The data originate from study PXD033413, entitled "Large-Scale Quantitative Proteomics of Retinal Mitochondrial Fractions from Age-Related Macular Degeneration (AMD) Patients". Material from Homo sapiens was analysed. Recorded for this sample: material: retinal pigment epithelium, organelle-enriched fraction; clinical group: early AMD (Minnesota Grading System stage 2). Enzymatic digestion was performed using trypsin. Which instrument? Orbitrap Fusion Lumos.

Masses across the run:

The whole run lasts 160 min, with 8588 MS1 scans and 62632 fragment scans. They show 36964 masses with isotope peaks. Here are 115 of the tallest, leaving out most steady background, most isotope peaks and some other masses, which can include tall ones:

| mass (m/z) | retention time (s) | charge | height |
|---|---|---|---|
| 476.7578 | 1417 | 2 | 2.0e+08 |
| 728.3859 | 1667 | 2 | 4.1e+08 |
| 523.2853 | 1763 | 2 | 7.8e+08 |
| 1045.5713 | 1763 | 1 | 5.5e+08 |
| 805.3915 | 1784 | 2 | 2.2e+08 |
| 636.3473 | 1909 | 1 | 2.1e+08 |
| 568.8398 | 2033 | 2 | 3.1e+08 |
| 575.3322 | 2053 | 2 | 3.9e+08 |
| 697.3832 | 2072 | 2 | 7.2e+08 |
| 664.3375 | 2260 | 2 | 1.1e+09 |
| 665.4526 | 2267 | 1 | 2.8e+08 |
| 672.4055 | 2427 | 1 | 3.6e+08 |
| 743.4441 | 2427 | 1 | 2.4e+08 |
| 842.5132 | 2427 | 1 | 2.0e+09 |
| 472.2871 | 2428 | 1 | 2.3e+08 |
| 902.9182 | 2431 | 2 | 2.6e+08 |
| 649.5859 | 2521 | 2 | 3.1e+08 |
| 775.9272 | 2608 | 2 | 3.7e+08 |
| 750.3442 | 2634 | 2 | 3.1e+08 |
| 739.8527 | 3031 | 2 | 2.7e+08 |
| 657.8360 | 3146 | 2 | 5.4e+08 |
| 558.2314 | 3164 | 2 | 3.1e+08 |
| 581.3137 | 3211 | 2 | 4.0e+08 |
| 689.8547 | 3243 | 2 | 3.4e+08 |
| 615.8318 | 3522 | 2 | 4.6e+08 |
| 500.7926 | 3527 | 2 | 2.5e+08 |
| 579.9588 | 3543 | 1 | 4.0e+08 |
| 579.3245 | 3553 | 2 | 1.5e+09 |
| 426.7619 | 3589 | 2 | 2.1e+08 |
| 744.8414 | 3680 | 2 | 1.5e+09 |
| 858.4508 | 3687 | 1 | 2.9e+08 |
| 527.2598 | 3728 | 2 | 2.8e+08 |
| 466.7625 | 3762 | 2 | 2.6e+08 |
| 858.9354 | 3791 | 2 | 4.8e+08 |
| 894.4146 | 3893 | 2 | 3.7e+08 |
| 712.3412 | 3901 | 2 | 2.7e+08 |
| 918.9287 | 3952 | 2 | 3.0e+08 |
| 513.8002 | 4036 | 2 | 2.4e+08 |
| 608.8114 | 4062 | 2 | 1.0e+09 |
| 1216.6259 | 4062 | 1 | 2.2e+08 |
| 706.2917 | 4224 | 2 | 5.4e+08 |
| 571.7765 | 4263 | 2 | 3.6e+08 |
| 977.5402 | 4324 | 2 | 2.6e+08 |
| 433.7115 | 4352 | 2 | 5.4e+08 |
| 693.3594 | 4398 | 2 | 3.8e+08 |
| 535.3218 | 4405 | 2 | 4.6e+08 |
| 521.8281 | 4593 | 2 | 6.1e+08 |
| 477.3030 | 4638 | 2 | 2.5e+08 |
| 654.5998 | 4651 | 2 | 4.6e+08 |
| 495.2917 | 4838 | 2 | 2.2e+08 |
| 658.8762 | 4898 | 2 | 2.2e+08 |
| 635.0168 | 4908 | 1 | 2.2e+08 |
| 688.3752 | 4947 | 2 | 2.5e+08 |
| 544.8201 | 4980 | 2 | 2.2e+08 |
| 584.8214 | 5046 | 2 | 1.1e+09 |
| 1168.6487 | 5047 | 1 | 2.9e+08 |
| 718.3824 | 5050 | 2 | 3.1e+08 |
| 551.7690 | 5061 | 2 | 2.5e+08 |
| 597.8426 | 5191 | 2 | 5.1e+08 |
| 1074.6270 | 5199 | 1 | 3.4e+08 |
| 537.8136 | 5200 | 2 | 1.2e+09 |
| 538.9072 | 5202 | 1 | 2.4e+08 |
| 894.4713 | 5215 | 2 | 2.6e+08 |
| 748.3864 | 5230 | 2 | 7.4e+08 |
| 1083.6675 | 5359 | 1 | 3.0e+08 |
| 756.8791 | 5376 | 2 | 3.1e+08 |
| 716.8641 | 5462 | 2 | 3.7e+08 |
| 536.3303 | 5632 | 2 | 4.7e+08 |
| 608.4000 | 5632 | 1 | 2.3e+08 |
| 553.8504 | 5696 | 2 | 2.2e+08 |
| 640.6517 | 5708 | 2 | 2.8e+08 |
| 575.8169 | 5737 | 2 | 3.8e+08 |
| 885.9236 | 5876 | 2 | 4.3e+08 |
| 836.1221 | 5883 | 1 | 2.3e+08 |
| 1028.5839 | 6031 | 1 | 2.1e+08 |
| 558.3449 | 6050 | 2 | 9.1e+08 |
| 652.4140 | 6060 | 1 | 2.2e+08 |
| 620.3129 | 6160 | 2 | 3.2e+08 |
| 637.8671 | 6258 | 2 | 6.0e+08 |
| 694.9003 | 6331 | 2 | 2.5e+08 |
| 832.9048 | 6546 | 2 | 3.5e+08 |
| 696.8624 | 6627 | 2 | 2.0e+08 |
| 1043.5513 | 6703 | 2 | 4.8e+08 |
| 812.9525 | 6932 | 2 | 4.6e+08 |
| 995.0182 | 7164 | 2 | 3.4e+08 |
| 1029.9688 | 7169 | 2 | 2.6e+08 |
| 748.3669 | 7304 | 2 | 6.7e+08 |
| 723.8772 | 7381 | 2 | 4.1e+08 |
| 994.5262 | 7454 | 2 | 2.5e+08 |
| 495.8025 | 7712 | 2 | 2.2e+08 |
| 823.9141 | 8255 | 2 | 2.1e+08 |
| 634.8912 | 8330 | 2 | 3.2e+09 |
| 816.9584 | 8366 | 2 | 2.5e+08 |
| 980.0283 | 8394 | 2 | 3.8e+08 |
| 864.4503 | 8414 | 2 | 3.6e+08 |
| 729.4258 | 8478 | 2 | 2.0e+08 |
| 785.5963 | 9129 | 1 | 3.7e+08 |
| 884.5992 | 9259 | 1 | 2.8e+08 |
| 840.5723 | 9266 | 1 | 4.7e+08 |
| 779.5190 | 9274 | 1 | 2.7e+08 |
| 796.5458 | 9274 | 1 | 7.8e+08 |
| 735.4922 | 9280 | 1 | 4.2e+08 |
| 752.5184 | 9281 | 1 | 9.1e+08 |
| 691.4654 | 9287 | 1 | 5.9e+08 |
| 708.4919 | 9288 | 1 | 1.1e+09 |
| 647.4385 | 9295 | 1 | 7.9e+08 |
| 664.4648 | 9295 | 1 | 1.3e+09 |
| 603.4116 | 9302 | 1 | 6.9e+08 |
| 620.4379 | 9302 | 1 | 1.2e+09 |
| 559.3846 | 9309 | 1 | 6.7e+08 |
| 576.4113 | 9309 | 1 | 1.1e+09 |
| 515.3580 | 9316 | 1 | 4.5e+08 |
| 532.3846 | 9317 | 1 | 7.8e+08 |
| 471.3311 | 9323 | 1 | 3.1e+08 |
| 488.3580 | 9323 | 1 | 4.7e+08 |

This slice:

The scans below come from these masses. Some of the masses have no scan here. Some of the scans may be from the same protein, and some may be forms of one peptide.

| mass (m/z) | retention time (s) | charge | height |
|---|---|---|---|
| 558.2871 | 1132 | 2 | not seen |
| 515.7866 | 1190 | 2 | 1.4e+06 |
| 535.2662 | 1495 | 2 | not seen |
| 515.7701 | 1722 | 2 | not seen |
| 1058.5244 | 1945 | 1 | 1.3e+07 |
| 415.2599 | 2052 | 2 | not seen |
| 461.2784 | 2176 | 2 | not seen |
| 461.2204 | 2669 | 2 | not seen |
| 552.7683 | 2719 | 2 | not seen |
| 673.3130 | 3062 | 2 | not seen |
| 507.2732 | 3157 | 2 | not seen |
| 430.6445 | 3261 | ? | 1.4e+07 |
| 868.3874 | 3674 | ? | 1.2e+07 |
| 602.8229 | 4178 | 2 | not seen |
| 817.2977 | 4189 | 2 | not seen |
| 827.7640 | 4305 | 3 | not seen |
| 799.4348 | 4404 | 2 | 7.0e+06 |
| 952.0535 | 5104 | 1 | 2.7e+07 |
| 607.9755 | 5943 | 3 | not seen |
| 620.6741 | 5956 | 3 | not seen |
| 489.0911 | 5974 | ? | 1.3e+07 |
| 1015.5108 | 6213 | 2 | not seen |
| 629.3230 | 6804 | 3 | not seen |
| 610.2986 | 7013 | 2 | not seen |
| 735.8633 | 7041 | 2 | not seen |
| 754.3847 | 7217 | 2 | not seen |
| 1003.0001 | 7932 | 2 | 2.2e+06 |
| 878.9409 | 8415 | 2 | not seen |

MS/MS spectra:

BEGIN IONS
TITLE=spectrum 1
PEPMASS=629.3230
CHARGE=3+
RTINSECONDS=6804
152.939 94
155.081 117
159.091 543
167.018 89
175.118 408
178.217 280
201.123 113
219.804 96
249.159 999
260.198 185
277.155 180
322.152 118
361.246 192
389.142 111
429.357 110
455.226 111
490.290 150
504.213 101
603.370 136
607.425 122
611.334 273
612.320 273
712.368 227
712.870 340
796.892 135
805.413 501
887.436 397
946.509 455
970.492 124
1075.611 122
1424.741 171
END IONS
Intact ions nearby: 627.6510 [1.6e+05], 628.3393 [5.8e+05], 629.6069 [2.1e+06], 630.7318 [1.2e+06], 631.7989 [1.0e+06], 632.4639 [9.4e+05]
Assignments:
| m/z | ion |
|---|---|
| 249.159 | a2 |
| 159.091 | imm. W |
| 805.413 | y13++ |
| 946.509 | y8 |
| 712.870 | y12++ 13C |
| 611.334 | y10++ |
| 712.368 | y12++ |
| 361.246 | y3 |
| 260.198 | y2 |
| 277.155 | b2 |
| 490.290 | y4 |
| 603.370 | y5 |
| 796.892 | y13-NH3++ |
Matches:
1. IYWSDFKEDVIETIK (high)
Source protein: Low-density lipoprotein receptor-related protein 2 (LRP2, P98164)

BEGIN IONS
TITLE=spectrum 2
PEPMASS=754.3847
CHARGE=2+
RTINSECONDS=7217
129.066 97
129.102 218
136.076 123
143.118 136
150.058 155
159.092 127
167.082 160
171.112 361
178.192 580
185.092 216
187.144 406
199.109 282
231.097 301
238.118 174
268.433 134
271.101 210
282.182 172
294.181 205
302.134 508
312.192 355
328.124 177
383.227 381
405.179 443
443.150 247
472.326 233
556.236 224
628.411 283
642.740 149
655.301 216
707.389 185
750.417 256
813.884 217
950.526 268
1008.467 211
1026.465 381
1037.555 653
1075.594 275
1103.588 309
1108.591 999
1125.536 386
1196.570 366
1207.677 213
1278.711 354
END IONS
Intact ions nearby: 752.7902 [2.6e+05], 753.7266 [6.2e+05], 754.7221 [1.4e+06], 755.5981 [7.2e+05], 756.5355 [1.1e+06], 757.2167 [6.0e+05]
Assignments:
| m/z | ion |
|---|---|
| 1125.536 | y10 |
| 1026.465 | y9 |
| 383.227 | b4 |
| 1196.570 | y11 |
| 171.112 | a2 |
| 312.192 | b3 |
| 199.109 | b2 |
| 443.150 | y4 |
| 556.236 | y5 |
| 655.301 | y6 |
| 1008.467 | y9-H2O |
| 271.101 | y2 |
| 294.181 | b3-H2O |
| 328.124 | y3 |
| 282.182 | int. PLA |
Matches:
1. TPLAVELEVLDGHD (high)
Source protein: Acyl-coenzyme A thioesterase 1 (ACOT1, Q86TX2) (or a close relative)

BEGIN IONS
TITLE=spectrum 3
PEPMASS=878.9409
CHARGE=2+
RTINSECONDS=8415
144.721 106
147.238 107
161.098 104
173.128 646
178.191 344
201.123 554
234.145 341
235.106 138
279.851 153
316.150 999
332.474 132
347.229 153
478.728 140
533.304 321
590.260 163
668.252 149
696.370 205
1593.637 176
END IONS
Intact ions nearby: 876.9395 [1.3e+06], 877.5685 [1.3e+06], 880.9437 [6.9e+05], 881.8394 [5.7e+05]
Assignments:
| m/z | ion |
|---|---|
| 316.150 | b3 |
| 173.128 | a2 |
| 201.123 | b2 |
| 234.145 | y2 |
| 533.304 | y4 |
| 696.370 | y5 |
| 347.229 | y3 |
Matches:
1. SLDIFEDQLYWISK (fairly high)
Source protein: Low-density lipoprotein receptor-related protein 2 (LRP2, P98164)

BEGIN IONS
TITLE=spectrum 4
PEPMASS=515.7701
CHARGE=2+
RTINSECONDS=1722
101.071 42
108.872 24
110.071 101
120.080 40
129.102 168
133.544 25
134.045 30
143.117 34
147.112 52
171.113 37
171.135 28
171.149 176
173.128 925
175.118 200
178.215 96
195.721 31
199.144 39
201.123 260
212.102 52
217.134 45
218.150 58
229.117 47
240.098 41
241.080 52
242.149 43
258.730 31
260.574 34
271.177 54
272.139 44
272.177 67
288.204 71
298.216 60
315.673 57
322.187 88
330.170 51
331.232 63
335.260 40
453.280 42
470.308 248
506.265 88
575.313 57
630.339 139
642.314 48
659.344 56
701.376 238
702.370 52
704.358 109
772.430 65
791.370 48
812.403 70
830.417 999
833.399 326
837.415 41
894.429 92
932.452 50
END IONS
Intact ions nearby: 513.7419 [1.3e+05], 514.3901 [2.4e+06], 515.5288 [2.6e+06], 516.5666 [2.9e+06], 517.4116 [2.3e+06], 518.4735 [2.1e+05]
Assignments:
| m/z | ion |
|---|---|
| 830.417 | y7 |
| 173.128 | a2 |
| 201.123 | b2 |
| 470.308 | y4 |
| 701.376 | y6 |
| 175.118 | y1 |
| 171.149 | int. VV-CO |
| 630.339 | y5 |
| 812.403 | y7-H2O |
| 315.673 | y5++ |
| 330.170 | b3 |
| 229.117 | int. VE |
| 453.280 | y4-NH3 |
| 199.144 | int. VV |
Matches:
1. TVEAC(cam)PVVR (high)
Source protein: Cation-independent mannose-6-phosphate receptor (IGF2R, P11717)

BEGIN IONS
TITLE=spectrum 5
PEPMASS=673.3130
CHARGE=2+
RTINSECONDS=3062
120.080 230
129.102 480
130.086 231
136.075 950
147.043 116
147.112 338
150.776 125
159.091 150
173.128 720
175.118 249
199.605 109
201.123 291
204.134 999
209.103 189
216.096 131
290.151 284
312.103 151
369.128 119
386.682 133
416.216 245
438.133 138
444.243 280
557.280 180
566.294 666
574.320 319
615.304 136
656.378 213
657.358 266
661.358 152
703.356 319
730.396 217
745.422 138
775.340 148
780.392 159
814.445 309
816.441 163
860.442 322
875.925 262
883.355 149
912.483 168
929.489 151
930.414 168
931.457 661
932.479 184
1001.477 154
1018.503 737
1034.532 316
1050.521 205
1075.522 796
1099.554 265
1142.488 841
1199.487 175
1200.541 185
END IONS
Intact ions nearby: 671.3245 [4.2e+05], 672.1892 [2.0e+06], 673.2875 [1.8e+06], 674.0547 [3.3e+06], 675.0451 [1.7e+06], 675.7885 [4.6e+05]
Assignments:
| m/z | ion |
|---|---|
| 204.134 | y2 |
| 136.075 | imm. Y |
| 1142.488 | b10 |
| 566.294 | y10++ |
| 129.102 | y1-H2O |
| 147.112 | y1 |
| 1034.532 | y9 |
| 814.445 | y7 |
| 416.216 | y4 |
| 130.086 | y1-NH3 |
| 557.280 | y10-H2O++ |
| 930.414 | b8 |
| 312.103 | b3 |
| 369.128 | b4 |
Matches:
1. C(pyrocam)APGYLREPDGK (medium)
Source protein: Low-density lipoprotein receptor-related protein 2 (LRP2, P98164), if the peptide is right

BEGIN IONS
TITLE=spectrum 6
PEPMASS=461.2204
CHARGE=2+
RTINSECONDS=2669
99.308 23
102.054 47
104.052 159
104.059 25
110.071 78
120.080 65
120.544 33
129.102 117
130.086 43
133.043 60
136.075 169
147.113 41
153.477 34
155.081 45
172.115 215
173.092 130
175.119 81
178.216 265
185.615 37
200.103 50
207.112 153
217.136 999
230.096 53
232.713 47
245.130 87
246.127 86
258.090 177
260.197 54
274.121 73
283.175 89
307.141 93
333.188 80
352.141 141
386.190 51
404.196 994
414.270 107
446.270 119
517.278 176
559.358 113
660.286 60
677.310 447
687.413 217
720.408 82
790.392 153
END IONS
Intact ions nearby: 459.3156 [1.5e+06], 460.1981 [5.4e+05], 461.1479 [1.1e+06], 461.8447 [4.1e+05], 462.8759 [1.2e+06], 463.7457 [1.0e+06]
Assignments:
| m/z | ion |
|---|---|
| 217.136 | a2 |
| 404.196 | y3 |
| 677.310 | y5 |
| 258.090 | int. PC(cam) |
| 517.278 | y4 |
| 104.052 | imm. M |
| 790.392 | y6 |
| 129.102 | y1-H2O |
| 307.141 | y2 |
| 245.130 | b2 |
| 246.127 | int. IC(cam)-CO |
| 274.121 | int. IC(cam) |
| 660.286 | y5-NH3 |
| 133.043 | imm. C(cam) |
| 230.096 | int. PC(cam)-CO |
| 130.086 | y1-NH3 |
| 147.113 | y1 |
Matches:
1. MIC(cam)LPC(cam)K (high)
Source protein: Volume-regulated anion channel subunit LRRC8A (LRRC8A, Q8IWT6)

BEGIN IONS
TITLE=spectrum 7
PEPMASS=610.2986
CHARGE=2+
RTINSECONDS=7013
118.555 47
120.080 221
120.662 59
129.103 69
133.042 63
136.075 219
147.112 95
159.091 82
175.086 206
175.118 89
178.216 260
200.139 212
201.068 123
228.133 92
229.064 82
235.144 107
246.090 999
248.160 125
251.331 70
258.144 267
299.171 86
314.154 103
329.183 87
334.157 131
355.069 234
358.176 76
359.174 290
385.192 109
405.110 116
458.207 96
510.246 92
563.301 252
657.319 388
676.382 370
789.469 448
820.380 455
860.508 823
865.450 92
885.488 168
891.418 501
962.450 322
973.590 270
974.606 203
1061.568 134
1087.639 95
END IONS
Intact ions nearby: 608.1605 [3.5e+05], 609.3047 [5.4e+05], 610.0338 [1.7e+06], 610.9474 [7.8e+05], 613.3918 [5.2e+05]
Assignments:
| m/z | ion |
|---|---|
| 891.418 | y7 |
| 820.380 | y6 |
| 657.319 | y5 |
| 962.450 | y8 |
| 258.144 | b3 |
| 120.080 | imm. F |
| 136.075 | imm. Y |
| 458.207 | int. YFF |
| 510.246 | y4 |
| 175.118 | y1 |
| 329.183 | b4 |
Matches:
1. SGLAAYFFMGR (high)
Source protein: CKLF-like MARVEL transmembrane domain-containing protein 6 (CMTM6, Q9NX76)

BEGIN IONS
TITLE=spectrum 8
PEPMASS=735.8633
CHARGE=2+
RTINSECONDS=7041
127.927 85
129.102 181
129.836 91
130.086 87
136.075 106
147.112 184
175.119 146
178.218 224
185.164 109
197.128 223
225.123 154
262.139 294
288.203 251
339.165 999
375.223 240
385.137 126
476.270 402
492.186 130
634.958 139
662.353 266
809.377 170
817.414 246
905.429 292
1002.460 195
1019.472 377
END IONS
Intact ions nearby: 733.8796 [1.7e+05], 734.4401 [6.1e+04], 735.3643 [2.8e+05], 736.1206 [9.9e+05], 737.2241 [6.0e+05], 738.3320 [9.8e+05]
Assignments:
| m/z | ion |
|---|---|
| 339.165 | b3 |
| 476.270 | y4 |
| 1019.472 | y8 |
| 262.139 | y2 |
| 905.429 | y7 |
| 662.353 | y5 |
| 375.223 | y3 |
| 197.128 | a2 |
| 1002.460 | y8-NH3 |
| 147.112 | y1 |
| 129.102 | y1-H2O |
| 809.377 | b7 |
| 225.123 | b2 |
| 130.086 | y1-NH3 |
Matches:
1. (pyro)-QLNLNNEWTLDK (high)
Source protein: Volume-regulated anion channel subunit LRRC8A (LRRC8A, Q8IWT6)

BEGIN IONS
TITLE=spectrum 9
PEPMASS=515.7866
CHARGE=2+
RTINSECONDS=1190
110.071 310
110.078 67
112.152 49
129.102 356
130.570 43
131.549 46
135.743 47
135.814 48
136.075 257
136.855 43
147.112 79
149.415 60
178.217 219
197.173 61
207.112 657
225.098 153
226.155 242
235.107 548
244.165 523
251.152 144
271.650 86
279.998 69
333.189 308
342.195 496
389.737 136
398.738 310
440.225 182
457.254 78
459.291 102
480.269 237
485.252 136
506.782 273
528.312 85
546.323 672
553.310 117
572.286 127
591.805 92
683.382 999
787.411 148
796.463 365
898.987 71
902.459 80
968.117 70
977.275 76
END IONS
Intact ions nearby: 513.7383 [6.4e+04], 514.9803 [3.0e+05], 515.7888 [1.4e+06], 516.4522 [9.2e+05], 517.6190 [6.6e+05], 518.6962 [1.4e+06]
Assignments:
| m/z | ion |
|---|---|
| 683.382 | y6 |
| 546.323 | y5 |
| 207.112 | a2 |
| 235.107 | b2 |
| 244.165 | y2 |
| 342.195 | y6++ |
| 796.463 | y7 |
| 129.102 | y1-H2O |
| 110.071 | imm. H |
| 398.738 | y7++ |
| 333.189 | y6-H2O++ |
| 506.782 | p-H2O++ |
| 136.075 | imm. Y |
| 226.155 | y2-H2O |
| 480.269 | y8++ |
| 440.225 | int. HSSK |
| 225.098 | int. HS |
| 787.411 | b7 |
| 251.152 | int. IH |
| 485.252 | b4 |
| 572.286 | b5 |
| 459.291 | y4 |
| 528.312 | y5-H2O |
| 147.112 | y1 |
| 457.254 | a4 |
Matches:
1. AYIHSSKPK (high)
Source protein: Protein odr-4 homolog (ODR4, Q5SWX8)

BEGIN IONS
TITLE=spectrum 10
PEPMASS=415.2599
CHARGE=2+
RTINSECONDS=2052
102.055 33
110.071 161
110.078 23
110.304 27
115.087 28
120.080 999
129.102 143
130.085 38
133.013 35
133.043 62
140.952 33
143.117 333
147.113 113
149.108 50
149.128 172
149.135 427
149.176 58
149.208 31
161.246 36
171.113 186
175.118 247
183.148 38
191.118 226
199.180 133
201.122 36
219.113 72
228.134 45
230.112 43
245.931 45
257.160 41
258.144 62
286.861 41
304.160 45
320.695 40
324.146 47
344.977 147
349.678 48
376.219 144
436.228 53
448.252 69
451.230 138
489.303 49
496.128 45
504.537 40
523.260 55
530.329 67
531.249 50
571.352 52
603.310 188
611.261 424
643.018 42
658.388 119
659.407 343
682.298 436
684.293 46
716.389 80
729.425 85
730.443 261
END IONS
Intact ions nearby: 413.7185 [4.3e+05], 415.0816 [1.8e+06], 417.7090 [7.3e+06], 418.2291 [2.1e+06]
Assignments:
| m/z | ion |
|---|---|
| 659.407 | y6 |
| 143.117 | a2 |
| 730.443 | y7 |
| 171.113 | b2 |
| 376.219 | y3 |
| 129.102 | y1-H2O |
| 147.113 | y1 |
| 258.144 | y2-NH3 |
| 489.303 | y4 |
| 228.134 | b3 |
| 257.160 | y2-H2O |
| 130.085 | y1-NH3 |
Matches:
1. VAGLLTQK (high)
Source protein: Cation-independent mannose-6-phosphate receptor (IGF2R, P11717)

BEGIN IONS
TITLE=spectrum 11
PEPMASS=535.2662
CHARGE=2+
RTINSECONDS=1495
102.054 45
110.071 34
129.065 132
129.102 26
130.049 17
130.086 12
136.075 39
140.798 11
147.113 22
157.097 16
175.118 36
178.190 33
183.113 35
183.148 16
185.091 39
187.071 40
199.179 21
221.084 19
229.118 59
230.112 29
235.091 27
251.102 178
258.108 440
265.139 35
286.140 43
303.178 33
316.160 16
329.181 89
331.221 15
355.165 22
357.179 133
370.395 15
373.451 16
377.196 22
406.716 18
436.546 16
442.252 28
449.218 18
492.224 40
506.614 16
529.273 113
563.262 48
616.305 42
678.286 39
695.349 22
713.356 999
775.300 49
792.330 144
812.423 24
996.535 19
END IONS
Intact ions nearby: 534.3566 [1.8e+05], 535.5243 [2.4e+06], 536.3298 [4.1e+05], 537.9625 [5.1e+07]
Assignments:
| m/z | ion |
|---|---|
| 713.356 | y7 |
| 258.108 | b3 |
| 357.179 | b4 |
| 129.065 | b2 |
| 529.273 | y5 |
| 329.181 | a4 |
| 229.118 | int. EV |
| 102.054 | imm. E |
| 286.140 | int. GEV |
| 616.305 | y6 |
| 187.071 | int. GE |
| 185.091 | int. PS |
| 175.118 | y1 |
| 265.139 | y5++ |
| 303.178 | y3 |
| 230.112 | a3 |
| 812.423 | y8 |
| 695.349 | y7-H2O |
| 406.716 | y8++ |
| 157.097 | int. PS-CO |
Matches:
1. AGEVPSPEAGR (high)
Source protein: Mitochondrial fission process protein 1 (MTFP1, Q9UDX5)

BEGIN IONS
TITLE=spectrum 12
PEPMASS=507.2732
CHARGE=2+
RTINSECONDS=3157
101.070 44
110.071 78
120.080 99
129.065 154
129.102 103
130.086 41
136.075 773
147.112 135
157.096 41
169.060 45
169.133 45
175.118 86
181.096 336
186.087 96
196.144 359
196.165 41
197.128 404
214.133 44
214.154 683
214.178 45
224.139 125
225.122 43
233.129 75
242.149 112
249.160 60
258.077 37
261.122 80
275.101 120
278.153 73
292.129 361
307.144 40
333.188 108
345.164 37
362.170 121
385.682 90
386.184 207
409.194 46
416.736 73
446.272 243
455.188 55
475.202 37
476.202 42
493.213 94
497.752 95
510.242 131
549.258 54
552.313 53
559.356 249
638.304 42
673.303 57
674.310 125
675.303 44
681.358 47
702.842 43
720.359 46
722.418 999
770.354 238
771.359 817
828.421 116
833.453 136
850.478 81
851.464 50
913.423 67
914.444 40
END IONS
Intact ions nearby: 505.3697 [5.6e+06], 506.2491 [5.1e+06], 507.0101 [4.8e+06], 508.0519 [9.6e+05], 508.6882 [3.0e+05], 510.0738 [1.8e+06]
Assignments:
| m/z | ion |
|---|---|
| 722.418 | y6 |
| 136.075 | imm. Y |
| 292.129 | b2 |
| 559.356 | y5 |
| 446.272 | y4 |
| 833.453 | y7-NH3 |
| 275.101 | b2-NH3 |
| 333.188 | y3 |
| 175.118 | y1 |
| 850.478 | y7 |
| 416.736 | y7-H2O++ |
| 455.188 | b3 |
| 681.358 | b5 |
| 101.070 | imm. Q |
Matches:
1. YQYLLTGR (high)
Source protein: Metalloproteinase inhibitor 3 (TIMP3, P35625)
Likely also present: QIPYTMMK, charge 2, m/z 506.25; its peaks: y1 147.112, b2 242.149, y2 278.153, y3 409.194, y4 510.242, y5 673.303, y6 770.354

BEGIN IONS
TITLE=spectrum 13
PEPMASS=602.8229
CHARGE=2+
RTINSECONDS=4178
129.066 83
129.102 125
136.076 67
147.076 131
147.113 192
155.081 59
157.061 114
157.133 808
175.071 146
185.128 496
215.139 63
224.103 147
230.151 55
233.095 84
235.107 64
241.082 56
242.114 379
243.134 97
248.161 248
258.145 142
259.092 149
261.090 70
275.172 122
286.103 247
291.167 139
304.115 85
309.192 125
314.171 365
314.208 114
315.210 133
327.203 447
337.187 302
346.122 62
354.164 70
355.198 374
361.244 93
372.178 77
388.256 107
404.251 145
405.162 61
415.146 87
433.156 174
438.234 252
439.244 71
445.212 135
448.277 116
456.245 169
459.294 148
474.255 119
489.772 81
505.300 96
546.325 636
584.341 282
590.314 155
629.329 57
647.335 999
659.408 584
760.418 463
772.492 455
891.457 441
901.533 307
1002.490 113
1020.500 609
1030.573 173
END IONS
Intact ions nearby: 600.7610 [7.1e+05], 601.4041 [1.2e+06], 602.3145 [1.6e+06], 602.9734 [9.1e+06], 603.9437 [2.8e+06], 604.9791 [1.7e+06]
Assignments:
| m/z | ion |
|---|---|
| 546.325 | y5 |
| 659.408 | y6 |
| 772.492 | y7 |
| 901.533 | y8 |
| 286.103 | b3-H2O |
| 147.113 | y1 |
| 433.156 | b4 |
| 1030.573 | y9 |
| 459.294 | y4 |
| 175.071 | b2 |
| 258.145 | y2-NH3 |
| 147.076 | a2 |
| 129.102 | y1-H2O |
| 275.172 | y2 |
| 314.208 | int. LLS |
| 157.061 | b2-H2O |
| 388.256 | y3 |
| 415.146 | b4-H2O |
| 304.115 | b3 |
| 372.178 | int. EEL |
| 354.164 | int. EEL-H2O |
| 346.122 | int. SEE |
| 405.162 | a4 |
Matches:
1. SSEELLSALQK (high)
Source protein: Unconventional myosin-VI (MYO6, Q9UM54)
Likely also present: AIEMLGGELGSK, charge 2, m/z 602.81; its peaks: b2 185.128, y3 291.167, b3 314.171, y4 404.251, b4 445.212, y6 590.314, y7 647.335, y8 760.418, y9 891.457, y10 1020.500

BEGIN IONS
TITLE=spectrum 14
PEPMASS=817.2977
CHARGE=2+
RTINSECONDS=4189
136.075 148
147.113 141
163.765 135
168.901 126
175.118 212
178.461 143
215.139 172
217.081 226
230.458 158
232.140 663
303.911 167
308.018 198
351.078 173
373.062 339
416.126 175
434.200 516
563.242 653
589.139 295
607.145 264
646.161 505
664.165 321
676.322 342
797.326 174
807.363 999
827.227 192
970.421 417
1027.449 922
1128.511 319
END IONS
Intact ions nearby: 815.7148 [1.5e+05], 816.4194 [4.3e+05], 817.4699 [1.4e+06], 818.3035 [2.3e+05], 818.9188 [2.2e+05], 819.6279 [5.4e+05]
Assignments:
| m/z | ion |
|---|---|
| 807.363 | y7 |
| 1027.449 | y9 |
| 232.140 | y2 |
| 563.242 | y5 |
| 434.200 | y4 |
| 646.161 | b6-H2O |
| 970.421 | y8 |
| 676.322 | y6 |
| 373.062 | b3-H2O |
| 664.165 | b6 |
| 1128.511 | y10 |
| 589.139 | b5-H2O |
| 607.145 | b5 |
| 217.081 | int. DT |
| 175.118 | y1 |
| 827.227 | b7 |
| 136.075 | imm. Y |
Matches:
1. C(pyrocam)SC(cam)DTGYMLESDGR (medium)
Source protein: Low-density lipoprotein receptor-related protein 2 (LRP2, P98164), if the peptide is right

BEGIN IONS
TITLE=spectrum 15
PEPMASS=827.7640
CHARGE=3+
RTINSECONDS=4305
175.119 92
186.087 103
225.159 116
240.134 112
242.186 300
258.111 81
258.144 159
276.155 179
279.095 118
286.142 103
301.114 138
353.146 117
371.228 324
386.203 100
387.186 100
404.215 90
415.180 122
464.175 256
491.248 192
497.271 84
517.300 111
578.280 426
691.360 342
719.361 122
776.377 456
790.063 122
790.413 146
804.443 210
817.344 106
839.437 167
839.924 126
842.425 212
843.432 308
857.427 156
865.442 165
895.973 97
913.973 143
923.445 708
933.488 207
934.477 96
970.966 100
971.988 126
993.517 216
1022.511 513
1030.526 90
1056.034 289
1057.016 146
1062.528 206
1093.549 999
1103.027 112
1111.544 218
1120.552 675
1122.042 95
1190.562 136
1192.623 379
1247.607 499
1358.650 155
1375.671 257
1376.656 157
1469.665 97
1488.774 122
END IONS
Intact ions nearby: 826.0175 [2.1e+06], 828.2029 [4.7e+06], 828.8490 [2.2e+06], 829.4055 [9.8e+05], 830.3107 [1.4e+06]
Assignments:
| m/z | ion |
|---|---|
| 1120.552 | y20++ |
| 1247.607 | y11 |
| 578.280 | y5 |
| 691.360 | y6 |
| 371.228 | b3 |
| 242.186 | b2 |
| 1056.034 | y19++ |
| 1375.671 | y12 |
| 1111.544 | y20-H2O++ |
| 804.443 | y7 |
| 933.488 | y8 |
| 1062.528 | y9 |
| 491.248 | y4 |
| 276.155 | y2 |
| 839.437 | b15++ |
| 258.144 | y2-H2O |
| 1358.650 | y12-NH3 |
| 415.180 | int. EGLD |
| 1488.774 | y13 |
| 225.159 | b2-NH3 |
| 186.087 | int. QG |
| 286.142 | int. GLD |
| 970.966 | y17++ |
| 387.186 | y3-NH3 |
| 386.203 | y3-H2O |
| 895.973 | b16++ |
| 1030.526 | b19-H2O++ |
| 404.215 | y3 |
| 497.271 | b9++ |
Matches:
1. LKEGLDISHLQGQEELLSSQEK (high)
Source protein: Solute carrier family 12 member 2 (SLC12A2, P55011)

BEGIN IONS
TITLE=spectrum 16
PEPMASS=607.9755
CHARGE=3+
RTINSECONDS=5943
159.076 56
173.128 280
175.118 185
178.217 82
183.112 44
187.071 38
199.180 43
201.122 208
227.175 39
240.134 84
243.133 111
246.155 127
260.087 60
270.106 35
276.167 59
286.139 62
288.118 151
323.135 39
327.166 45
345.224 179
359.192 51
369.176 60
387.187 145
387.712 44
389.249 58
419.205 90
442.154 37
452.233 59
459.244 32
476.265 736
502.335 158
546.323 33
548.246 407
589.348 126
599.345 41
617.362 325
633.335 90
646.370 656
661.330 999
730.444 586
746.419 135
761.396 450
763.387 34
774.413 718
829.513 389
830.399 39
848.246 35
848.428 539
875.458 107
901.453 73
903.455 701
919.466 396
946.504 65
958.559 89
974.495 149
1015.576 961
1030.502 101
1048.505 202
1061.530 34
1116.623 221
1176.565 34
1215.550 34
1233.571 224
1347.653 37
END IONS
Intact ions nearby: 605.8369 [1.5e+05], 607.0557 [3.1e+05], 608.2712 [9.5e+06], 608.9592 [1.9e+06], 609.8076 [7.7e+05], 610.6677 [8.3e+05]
Assignments:
| m/z | ion |
|---|---|
| 661.330 | b5 |
| 476.265 | y4 |
| 774.413 | b6 |
| 903.455 | b7 |
| 646.370 | y6 |
| 848.428 | y8 |
| 761.396 | y7 |
| 548.246 | b4 |
| 919.466 | y9 |
| 1233.571 | b11 |
| 1048.505 | y10 |
| 175.118 | y1 |
| 345.224 | y3 |
| 288.118 | int. EAS |
| 974.495 | b8 |
| 746.419 | a6 |
| 246.155 | y2 |
| 589.348 | y5 |
| 243.133 | int. EI |
| 875.458 | a7 |
| 1030.502 | y10-H2O |
| 633.335 | a5 |
| 419.205 | b3 |
| 901.453 | y9-H2O |
| 946.504 | a8 |
| 286.139 | int. DGI |
| 260.087 | int. SDG |
| 452.233 | b7++ |
| 159.076 | int. AS |
| 387.712 | b6++ |
| 199.180 | int. IL-CO |
| 227.175 | int. IL |
| 270.106 | int. EAS-H2O |
| 1061.530 | b9 |
Matches:
1. RFDEILEASDGIMVAR (high)
Source protein: Pyruvate kinase PKM (PKM, P14618)
Likely also present: VTGEVLDILTR, charge 2, m/z 608.35; its peaks: b2 201.122, y2 276.167, b4 387.187, y3 389.249, y4 502.335, y5 617.362, y6 730.444, y7 829.513, y8 958.559, y9 1015.576, y10 1116.623

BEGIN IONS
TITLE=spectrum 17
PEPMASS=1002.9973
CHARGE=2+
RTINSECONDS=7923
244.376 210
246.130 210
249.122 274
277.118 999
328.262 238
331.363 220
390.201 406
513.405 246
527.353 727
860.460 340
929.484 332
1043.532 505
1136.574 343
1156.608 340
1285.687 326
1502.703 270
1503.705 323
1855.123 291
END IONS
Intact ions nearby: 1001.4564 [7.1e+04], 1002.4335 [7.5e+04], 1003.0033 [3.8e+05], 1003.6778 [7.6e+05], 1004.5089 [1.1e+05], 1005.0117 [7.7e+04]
Assignments:
| m/z | ion |
|---|---|
| 277.118 | b2 |
| 527.353 | y5 |
| 1043.532 | y10 |
| 390.201 | b3 |
| 1156.608 | y11 |
| 929.484 | y9 |
| 1503.705 | y14 13C |
| 249.122 | a2 |
| 1502.703 | y14 |
Matches:
1. FELLGC(cam)ELNGC(cam)ANPLGLK (fairly high)
Source protein: Lactadherin (MFGE8, Q08431)

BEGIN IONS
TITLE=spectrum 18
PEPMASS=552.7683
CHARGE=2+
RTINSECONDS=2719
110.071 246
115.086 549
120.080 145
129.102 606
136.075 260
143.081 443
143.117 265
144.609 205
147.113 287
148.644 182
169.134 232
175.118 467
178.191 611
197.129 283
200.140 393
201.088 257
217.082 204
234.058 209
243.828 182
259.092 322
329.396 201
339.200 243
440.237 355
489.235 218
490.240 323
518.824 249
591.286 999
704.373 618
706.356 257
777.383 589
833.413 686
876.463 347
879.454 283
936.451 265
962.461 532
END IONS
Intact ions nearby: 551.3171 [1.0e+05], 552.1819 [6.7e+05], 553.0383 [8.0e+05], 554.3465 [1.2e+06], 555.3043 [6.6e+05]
Assignments:
| m/z | ion |
|---|---|
| 591.286 | y4 |
| 833.413 | y6 |
| 704.373 | y5 |
| 115.086 | a2 |
| 962.461 | y7 |
| 175.118 | y1 |
| 143.081 | b2 |
| 490.240 | y3 |
Matches:
1. AAEELTWER (high)
Source protein: E3 ubiquitin-protein ligase MARCHF6 (MARCHF6, O60337)

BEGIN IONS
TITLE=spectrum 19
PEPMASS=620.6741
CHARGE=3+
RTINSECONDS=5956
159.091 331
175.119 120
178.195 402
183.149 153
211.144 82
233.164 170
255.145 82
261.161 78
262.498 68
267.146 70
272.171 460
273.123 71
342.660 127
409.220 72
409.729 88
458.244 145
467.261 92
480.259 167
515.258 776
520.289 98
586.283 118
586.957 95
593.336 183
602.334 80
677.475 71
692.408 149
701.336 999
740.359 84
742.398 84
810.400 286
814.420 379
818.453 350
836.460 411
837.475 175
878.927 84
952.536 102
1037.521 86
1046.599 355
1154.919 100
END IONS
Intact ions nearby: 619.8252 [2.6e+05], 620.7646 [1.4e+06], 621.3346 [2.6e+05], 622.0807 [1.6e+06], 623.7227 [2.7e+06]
Assignments:
| m/z | ion |
|---|---|
| 701.336 | y6 |
| 515.258 | y5 |
| 272.171 | y2 |
| 836.460 | b9 |
| 814.420 | y7 |
| 1046.599 | b11 |
| 818.453 | b9-H2O |
| 159.091 | imm. W |
| 593.336 | b6 |
| 480.259 | b5 |
| 183.149 | int. PI-CO |
| 692.408 | b7 |
| 342.660 | y6-NH3++ |
| 175.119 | y1 |
| 467.261 | b10++ |
| 409.729 | b9-H2O++ |
| 211.144 | int. PI |
| 255.145 | y2-NH3 |
| 409.220 | b4 |
Matches:
1. ASLHALVGSPIIWGGEPR (high)
Source protein: Acyl-coenzyme A thioesterase 1 (ACOT1, Q86TX2) (or a close relative)

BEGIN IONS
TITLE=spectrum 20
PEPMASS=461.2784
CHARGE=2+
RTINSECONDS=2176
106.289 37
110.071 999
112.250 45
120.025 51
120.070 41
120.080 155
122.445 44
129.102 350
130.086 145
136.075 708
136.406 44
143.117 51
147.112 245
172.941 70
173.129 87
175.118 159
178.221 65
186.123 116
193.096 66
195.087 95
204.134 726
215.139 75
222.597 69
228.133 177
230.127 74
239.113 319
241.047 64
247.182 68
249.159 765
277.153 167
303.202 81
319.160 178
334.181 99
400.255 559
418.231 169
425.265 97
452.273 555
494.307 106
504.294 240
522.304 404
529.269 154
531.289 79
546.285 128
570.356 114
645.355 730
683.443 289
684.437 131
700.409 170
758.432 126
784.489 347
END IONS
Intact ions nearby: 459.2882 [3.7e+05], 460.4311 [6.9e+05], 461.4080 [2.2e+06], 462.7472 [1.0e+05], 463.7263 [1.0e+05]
Assignments:
| m/z | ion |
|---|---|
| 110.071 | imm. H |
| 204.134 | y2 |
| 400.255 | y4 |
| 452.273 | p-H2O++ |
| 522.304 | b5 |
| 129.102 | y1-H2O |
| 784.489 | y8 |
| 239.113 | b2 |
| 683.443 | y7 |
| 147.112 | y1 |
| 504.294 | b5-H2O |
| 700.409 | b7-H2O |
| 130.086 | y1-NH3 |
| 186.123 | y2-H2O |
| 570.356 | y6 |
| 494.307 | a5 |
| 303.202 | y3 |
| 215.139 | int. TL |
Matches:
1. HTLGLPVGK (high)
Source protein: NADH-cytochrome b5 reductase 1 (CYB5R1, Q9UHQ9)

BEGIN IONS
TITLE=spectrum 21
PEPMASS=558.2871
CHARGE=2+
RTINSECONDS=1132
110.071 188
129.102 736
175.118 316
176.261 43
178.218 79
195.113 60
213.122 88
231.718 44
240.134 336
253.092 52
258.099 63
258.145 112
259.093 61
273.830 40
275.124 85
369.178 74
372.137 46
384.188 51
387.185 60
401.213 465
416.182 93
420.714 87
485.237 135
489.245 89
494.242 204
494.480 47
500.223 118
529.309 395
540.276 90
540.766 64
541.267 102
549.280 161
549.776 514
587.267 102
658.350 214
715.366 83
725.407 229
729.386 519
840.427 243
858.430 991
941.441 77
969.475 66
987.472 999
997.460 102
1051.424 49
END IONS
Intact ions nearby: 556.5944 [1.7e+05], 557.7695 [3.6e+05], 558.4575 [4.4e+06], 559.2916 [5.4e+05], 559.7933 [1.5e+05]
Assignments:
| m/z | ion |
|---|---|
| 987.472 | y8 |
| 858.430 | y7 |
| 729.386 | y6 |
| 549.776 | p-NH3++ |
| 401.213 | y3 |
| 529.309 | y4 |
| 240.134 | b2-H2O |
| 175.118 | y1 |
| 840.427 | y7-H2O |
| 658.350 | y5 |
| 494.242 | y8++ |
| 549.280 | p-H2O++ |
| 485.237 | y8-H2O++ |
| 258.145 | b2 |
| 587.267 | b5 |
| 420.714 | y7-H2O++ |
| 715.366 | b6 |
| 369.178 | b3-H2O |
| 259.093 | int. EE |
| 387.185 | b3 |
| 384.188 | y3-NH3 |
Matches:
1. KEEAEKPER (high)
Source protein: Glucosidase 2 subunit beta (PRKCSH, P14314)

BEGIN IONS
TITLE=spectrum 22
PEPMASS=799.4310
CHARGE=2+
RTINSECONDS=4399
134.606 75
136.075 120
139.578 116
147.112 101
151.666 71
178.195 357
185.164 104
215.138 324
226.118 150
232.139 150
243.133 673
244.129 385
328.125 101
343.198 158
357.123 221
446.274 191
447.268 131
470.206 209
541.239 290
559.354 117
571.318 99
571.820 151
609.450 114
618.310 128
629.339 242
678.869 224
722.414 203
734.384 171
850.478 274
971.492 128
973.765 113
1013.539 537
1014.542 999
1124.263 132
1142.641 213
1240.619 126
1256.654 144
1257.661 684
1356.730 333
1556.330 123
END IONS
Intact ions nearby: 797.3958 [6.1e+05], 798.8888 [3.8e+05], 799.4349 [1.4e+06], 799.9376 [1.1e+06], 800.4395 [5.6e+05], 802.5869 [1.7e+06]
Relative to scan 12, the neutral mass is about 584.32 Da heavier. The peaks in common include that scan's y4, y5, y6 and y7.
Assignments:
| m/z | ion |
|---|---|
| 243.133 | b2 |
| 1013.539 | y8 |
| 215.138 | a2 |
| 850.478 | y7 |
| 722.414 | y6 |
| 446.274 | y4 |
| 734.384 | y12-NH3++ |
| 343.198 | int. VN(deam)K |
| 232.139 | y2 |
| 1256.654 | y10 |
| 136.075 | imm. Y |
| 559.354 | y5 |
| 571.318 | y9++ |
Matches:
1. LEVN(deam)KYQYLLTGR (high)
Source protein: Metalloproteinase inhibitor 3 (TIMP3, P35625)

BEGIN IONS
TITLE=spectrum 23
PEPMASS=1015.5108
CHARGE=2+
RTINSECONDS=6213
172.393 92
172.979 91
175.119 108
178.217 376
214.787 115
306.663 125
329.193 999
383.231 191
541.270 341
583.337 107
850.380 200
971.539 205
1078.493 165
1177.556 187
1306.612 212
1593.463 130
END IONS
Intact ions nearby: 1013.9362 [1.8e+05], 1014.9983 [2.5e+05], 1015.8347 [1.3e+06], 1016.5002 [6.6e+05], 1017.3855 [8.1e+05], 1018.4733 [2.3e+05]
Against scan 2, the neutral mass is about 522.25 Da heavier. Shared peaks include scan 2's b4. Shifted by that mass: scan 2's y3 to 850.380 (y8 here), y5 to 1078.493 (y10 here), y6 to 1177.556 (y11 here).
Assignments:
| m/z | ion |
|---|---|
| 329.193 | y3 |
| 541.270 | y5 |
| 1306.612 | y12 |
| 850.380 | y8 |
| 383.231 | b4 |
| 1177.556 | y11 |
| 1078.493 | y10 |
| 175.119 | y1 |
Matches:
1. TPLAVELEVLDGHDPDPGR (fairly high)
Source protein: Acyl-coenzyme A thioesterase 1 (ACOT1, Q86TX2) (or a close relative)

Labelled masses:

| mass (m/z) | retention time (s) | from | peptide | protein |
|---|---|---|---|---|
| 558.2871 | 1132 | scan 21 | KEEAEKPER | PRKCSH |
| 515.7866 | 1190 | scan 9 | AYIHSSKPK | ODR4 |
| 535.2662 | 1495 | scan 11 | AGEVPSPEAGR | MTFP1 |
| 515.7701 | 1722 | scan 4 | TVEAC(cam)PVVR | IGF2R |
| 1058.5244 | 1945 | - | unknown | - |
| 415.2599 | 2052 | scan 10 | VAGLLTQK | IGF2R |
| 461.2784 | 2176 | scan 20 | HTLGLPVGK | CYB5R1 |
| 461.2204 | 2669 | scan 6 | MIC(cam)LPC(cam)K | LRRC8A |
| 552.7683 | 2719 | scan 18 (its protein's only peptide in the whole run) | AAEELTWER | MARCHF6 (rests on one peptide) |
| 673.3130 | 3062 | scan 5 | C(pyrocam)APGYLREPDGK (uncertain) | LRP2, if the peptide is right |
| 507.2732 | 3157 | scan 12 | YQYLLTGR | TIMP3 |
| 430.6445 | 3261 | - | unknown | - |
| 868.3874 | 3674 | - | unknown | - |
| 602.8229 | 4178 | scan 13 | SSEELLSALQK | MYO6 |
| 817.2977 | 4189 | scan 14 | C(pyrocam)SC(cam)DTGYMLESDGR (uncertain) | LRP2, if the peptide is right |
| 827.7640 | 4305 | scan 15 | LKEGLDISHLQGQEELLSSQEK | SLC12A2 |
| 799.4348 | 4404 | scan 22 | LEVN(deam)KYQYLLTGR | TIMP3 |
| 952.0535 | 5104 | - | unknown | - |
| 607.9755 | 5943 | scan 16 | RFDEILEASDGIMVAR | PKM |
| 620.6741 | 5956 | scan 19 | ASLHALVGSPIIWGGEPR | ACOT1 (or a close relative) |
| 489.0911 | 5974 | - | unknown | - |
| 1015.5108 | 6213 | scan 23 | TPLAVELEVLDGHDPDPGR | ACOT1 (or a close relative) |
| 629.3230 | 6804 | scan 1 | IYWSDFKEDVIETIK | LRP2 |
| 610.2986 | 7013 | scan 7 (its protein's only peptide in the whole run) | SGLAAYFFMGR | CMTM6 (rests on one peptide) |
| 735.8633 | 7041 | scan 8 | (pyro)-QLNLNNEWTLDK | LRRC8A |
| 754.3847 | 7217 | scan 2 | TPLAVELEVLDGHD | ACOT1 (or a close relative) |
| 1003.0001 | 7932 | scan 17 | FELLGC(cam)ELNGC(cam)ANPLGLK | MFGE8 |
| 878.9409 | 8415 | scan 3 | SLDIFEDQLYWISK | LRP2 |

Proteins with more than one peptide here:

- Scans 1 and 3: 2 peptides of Low-density lipoprotein receptor-related protein 2 (LRP2, P98164). These scans cover residues 4244-4258 and 4276-4289 of its 4655 residues. Scans 5 and 14 may belong here too.
- Scans 2, 19 and 23: 3 peptides of Acyl-coenzyme A thioesterase 1 (ACOT1, Q86TX2). These scans cover residues 100-118 and 372-389 of its 421 residues. Each could also come from a close relative.
- Scans 4 and 10: 2 peptides of Cation-independent mannose-6-phosphate receptor (IGF2R, P11717). These scans cover residues 1213-1221 and 1294-1301 of its 2491 residues.
- Scans 6 and 8: 2 peptides of Volume-regulated anion channel subunit LRRC8A (LRRC8A, Q8IWT6). These scans cover residues 52-58 and 404-415 of its 810 residues.
- Scans 12 and 22: 2 peptides of Metalloproteinase inhibitor 3 (TIMP3, P35625). These scans cover residues 95-107 of its 211 residues.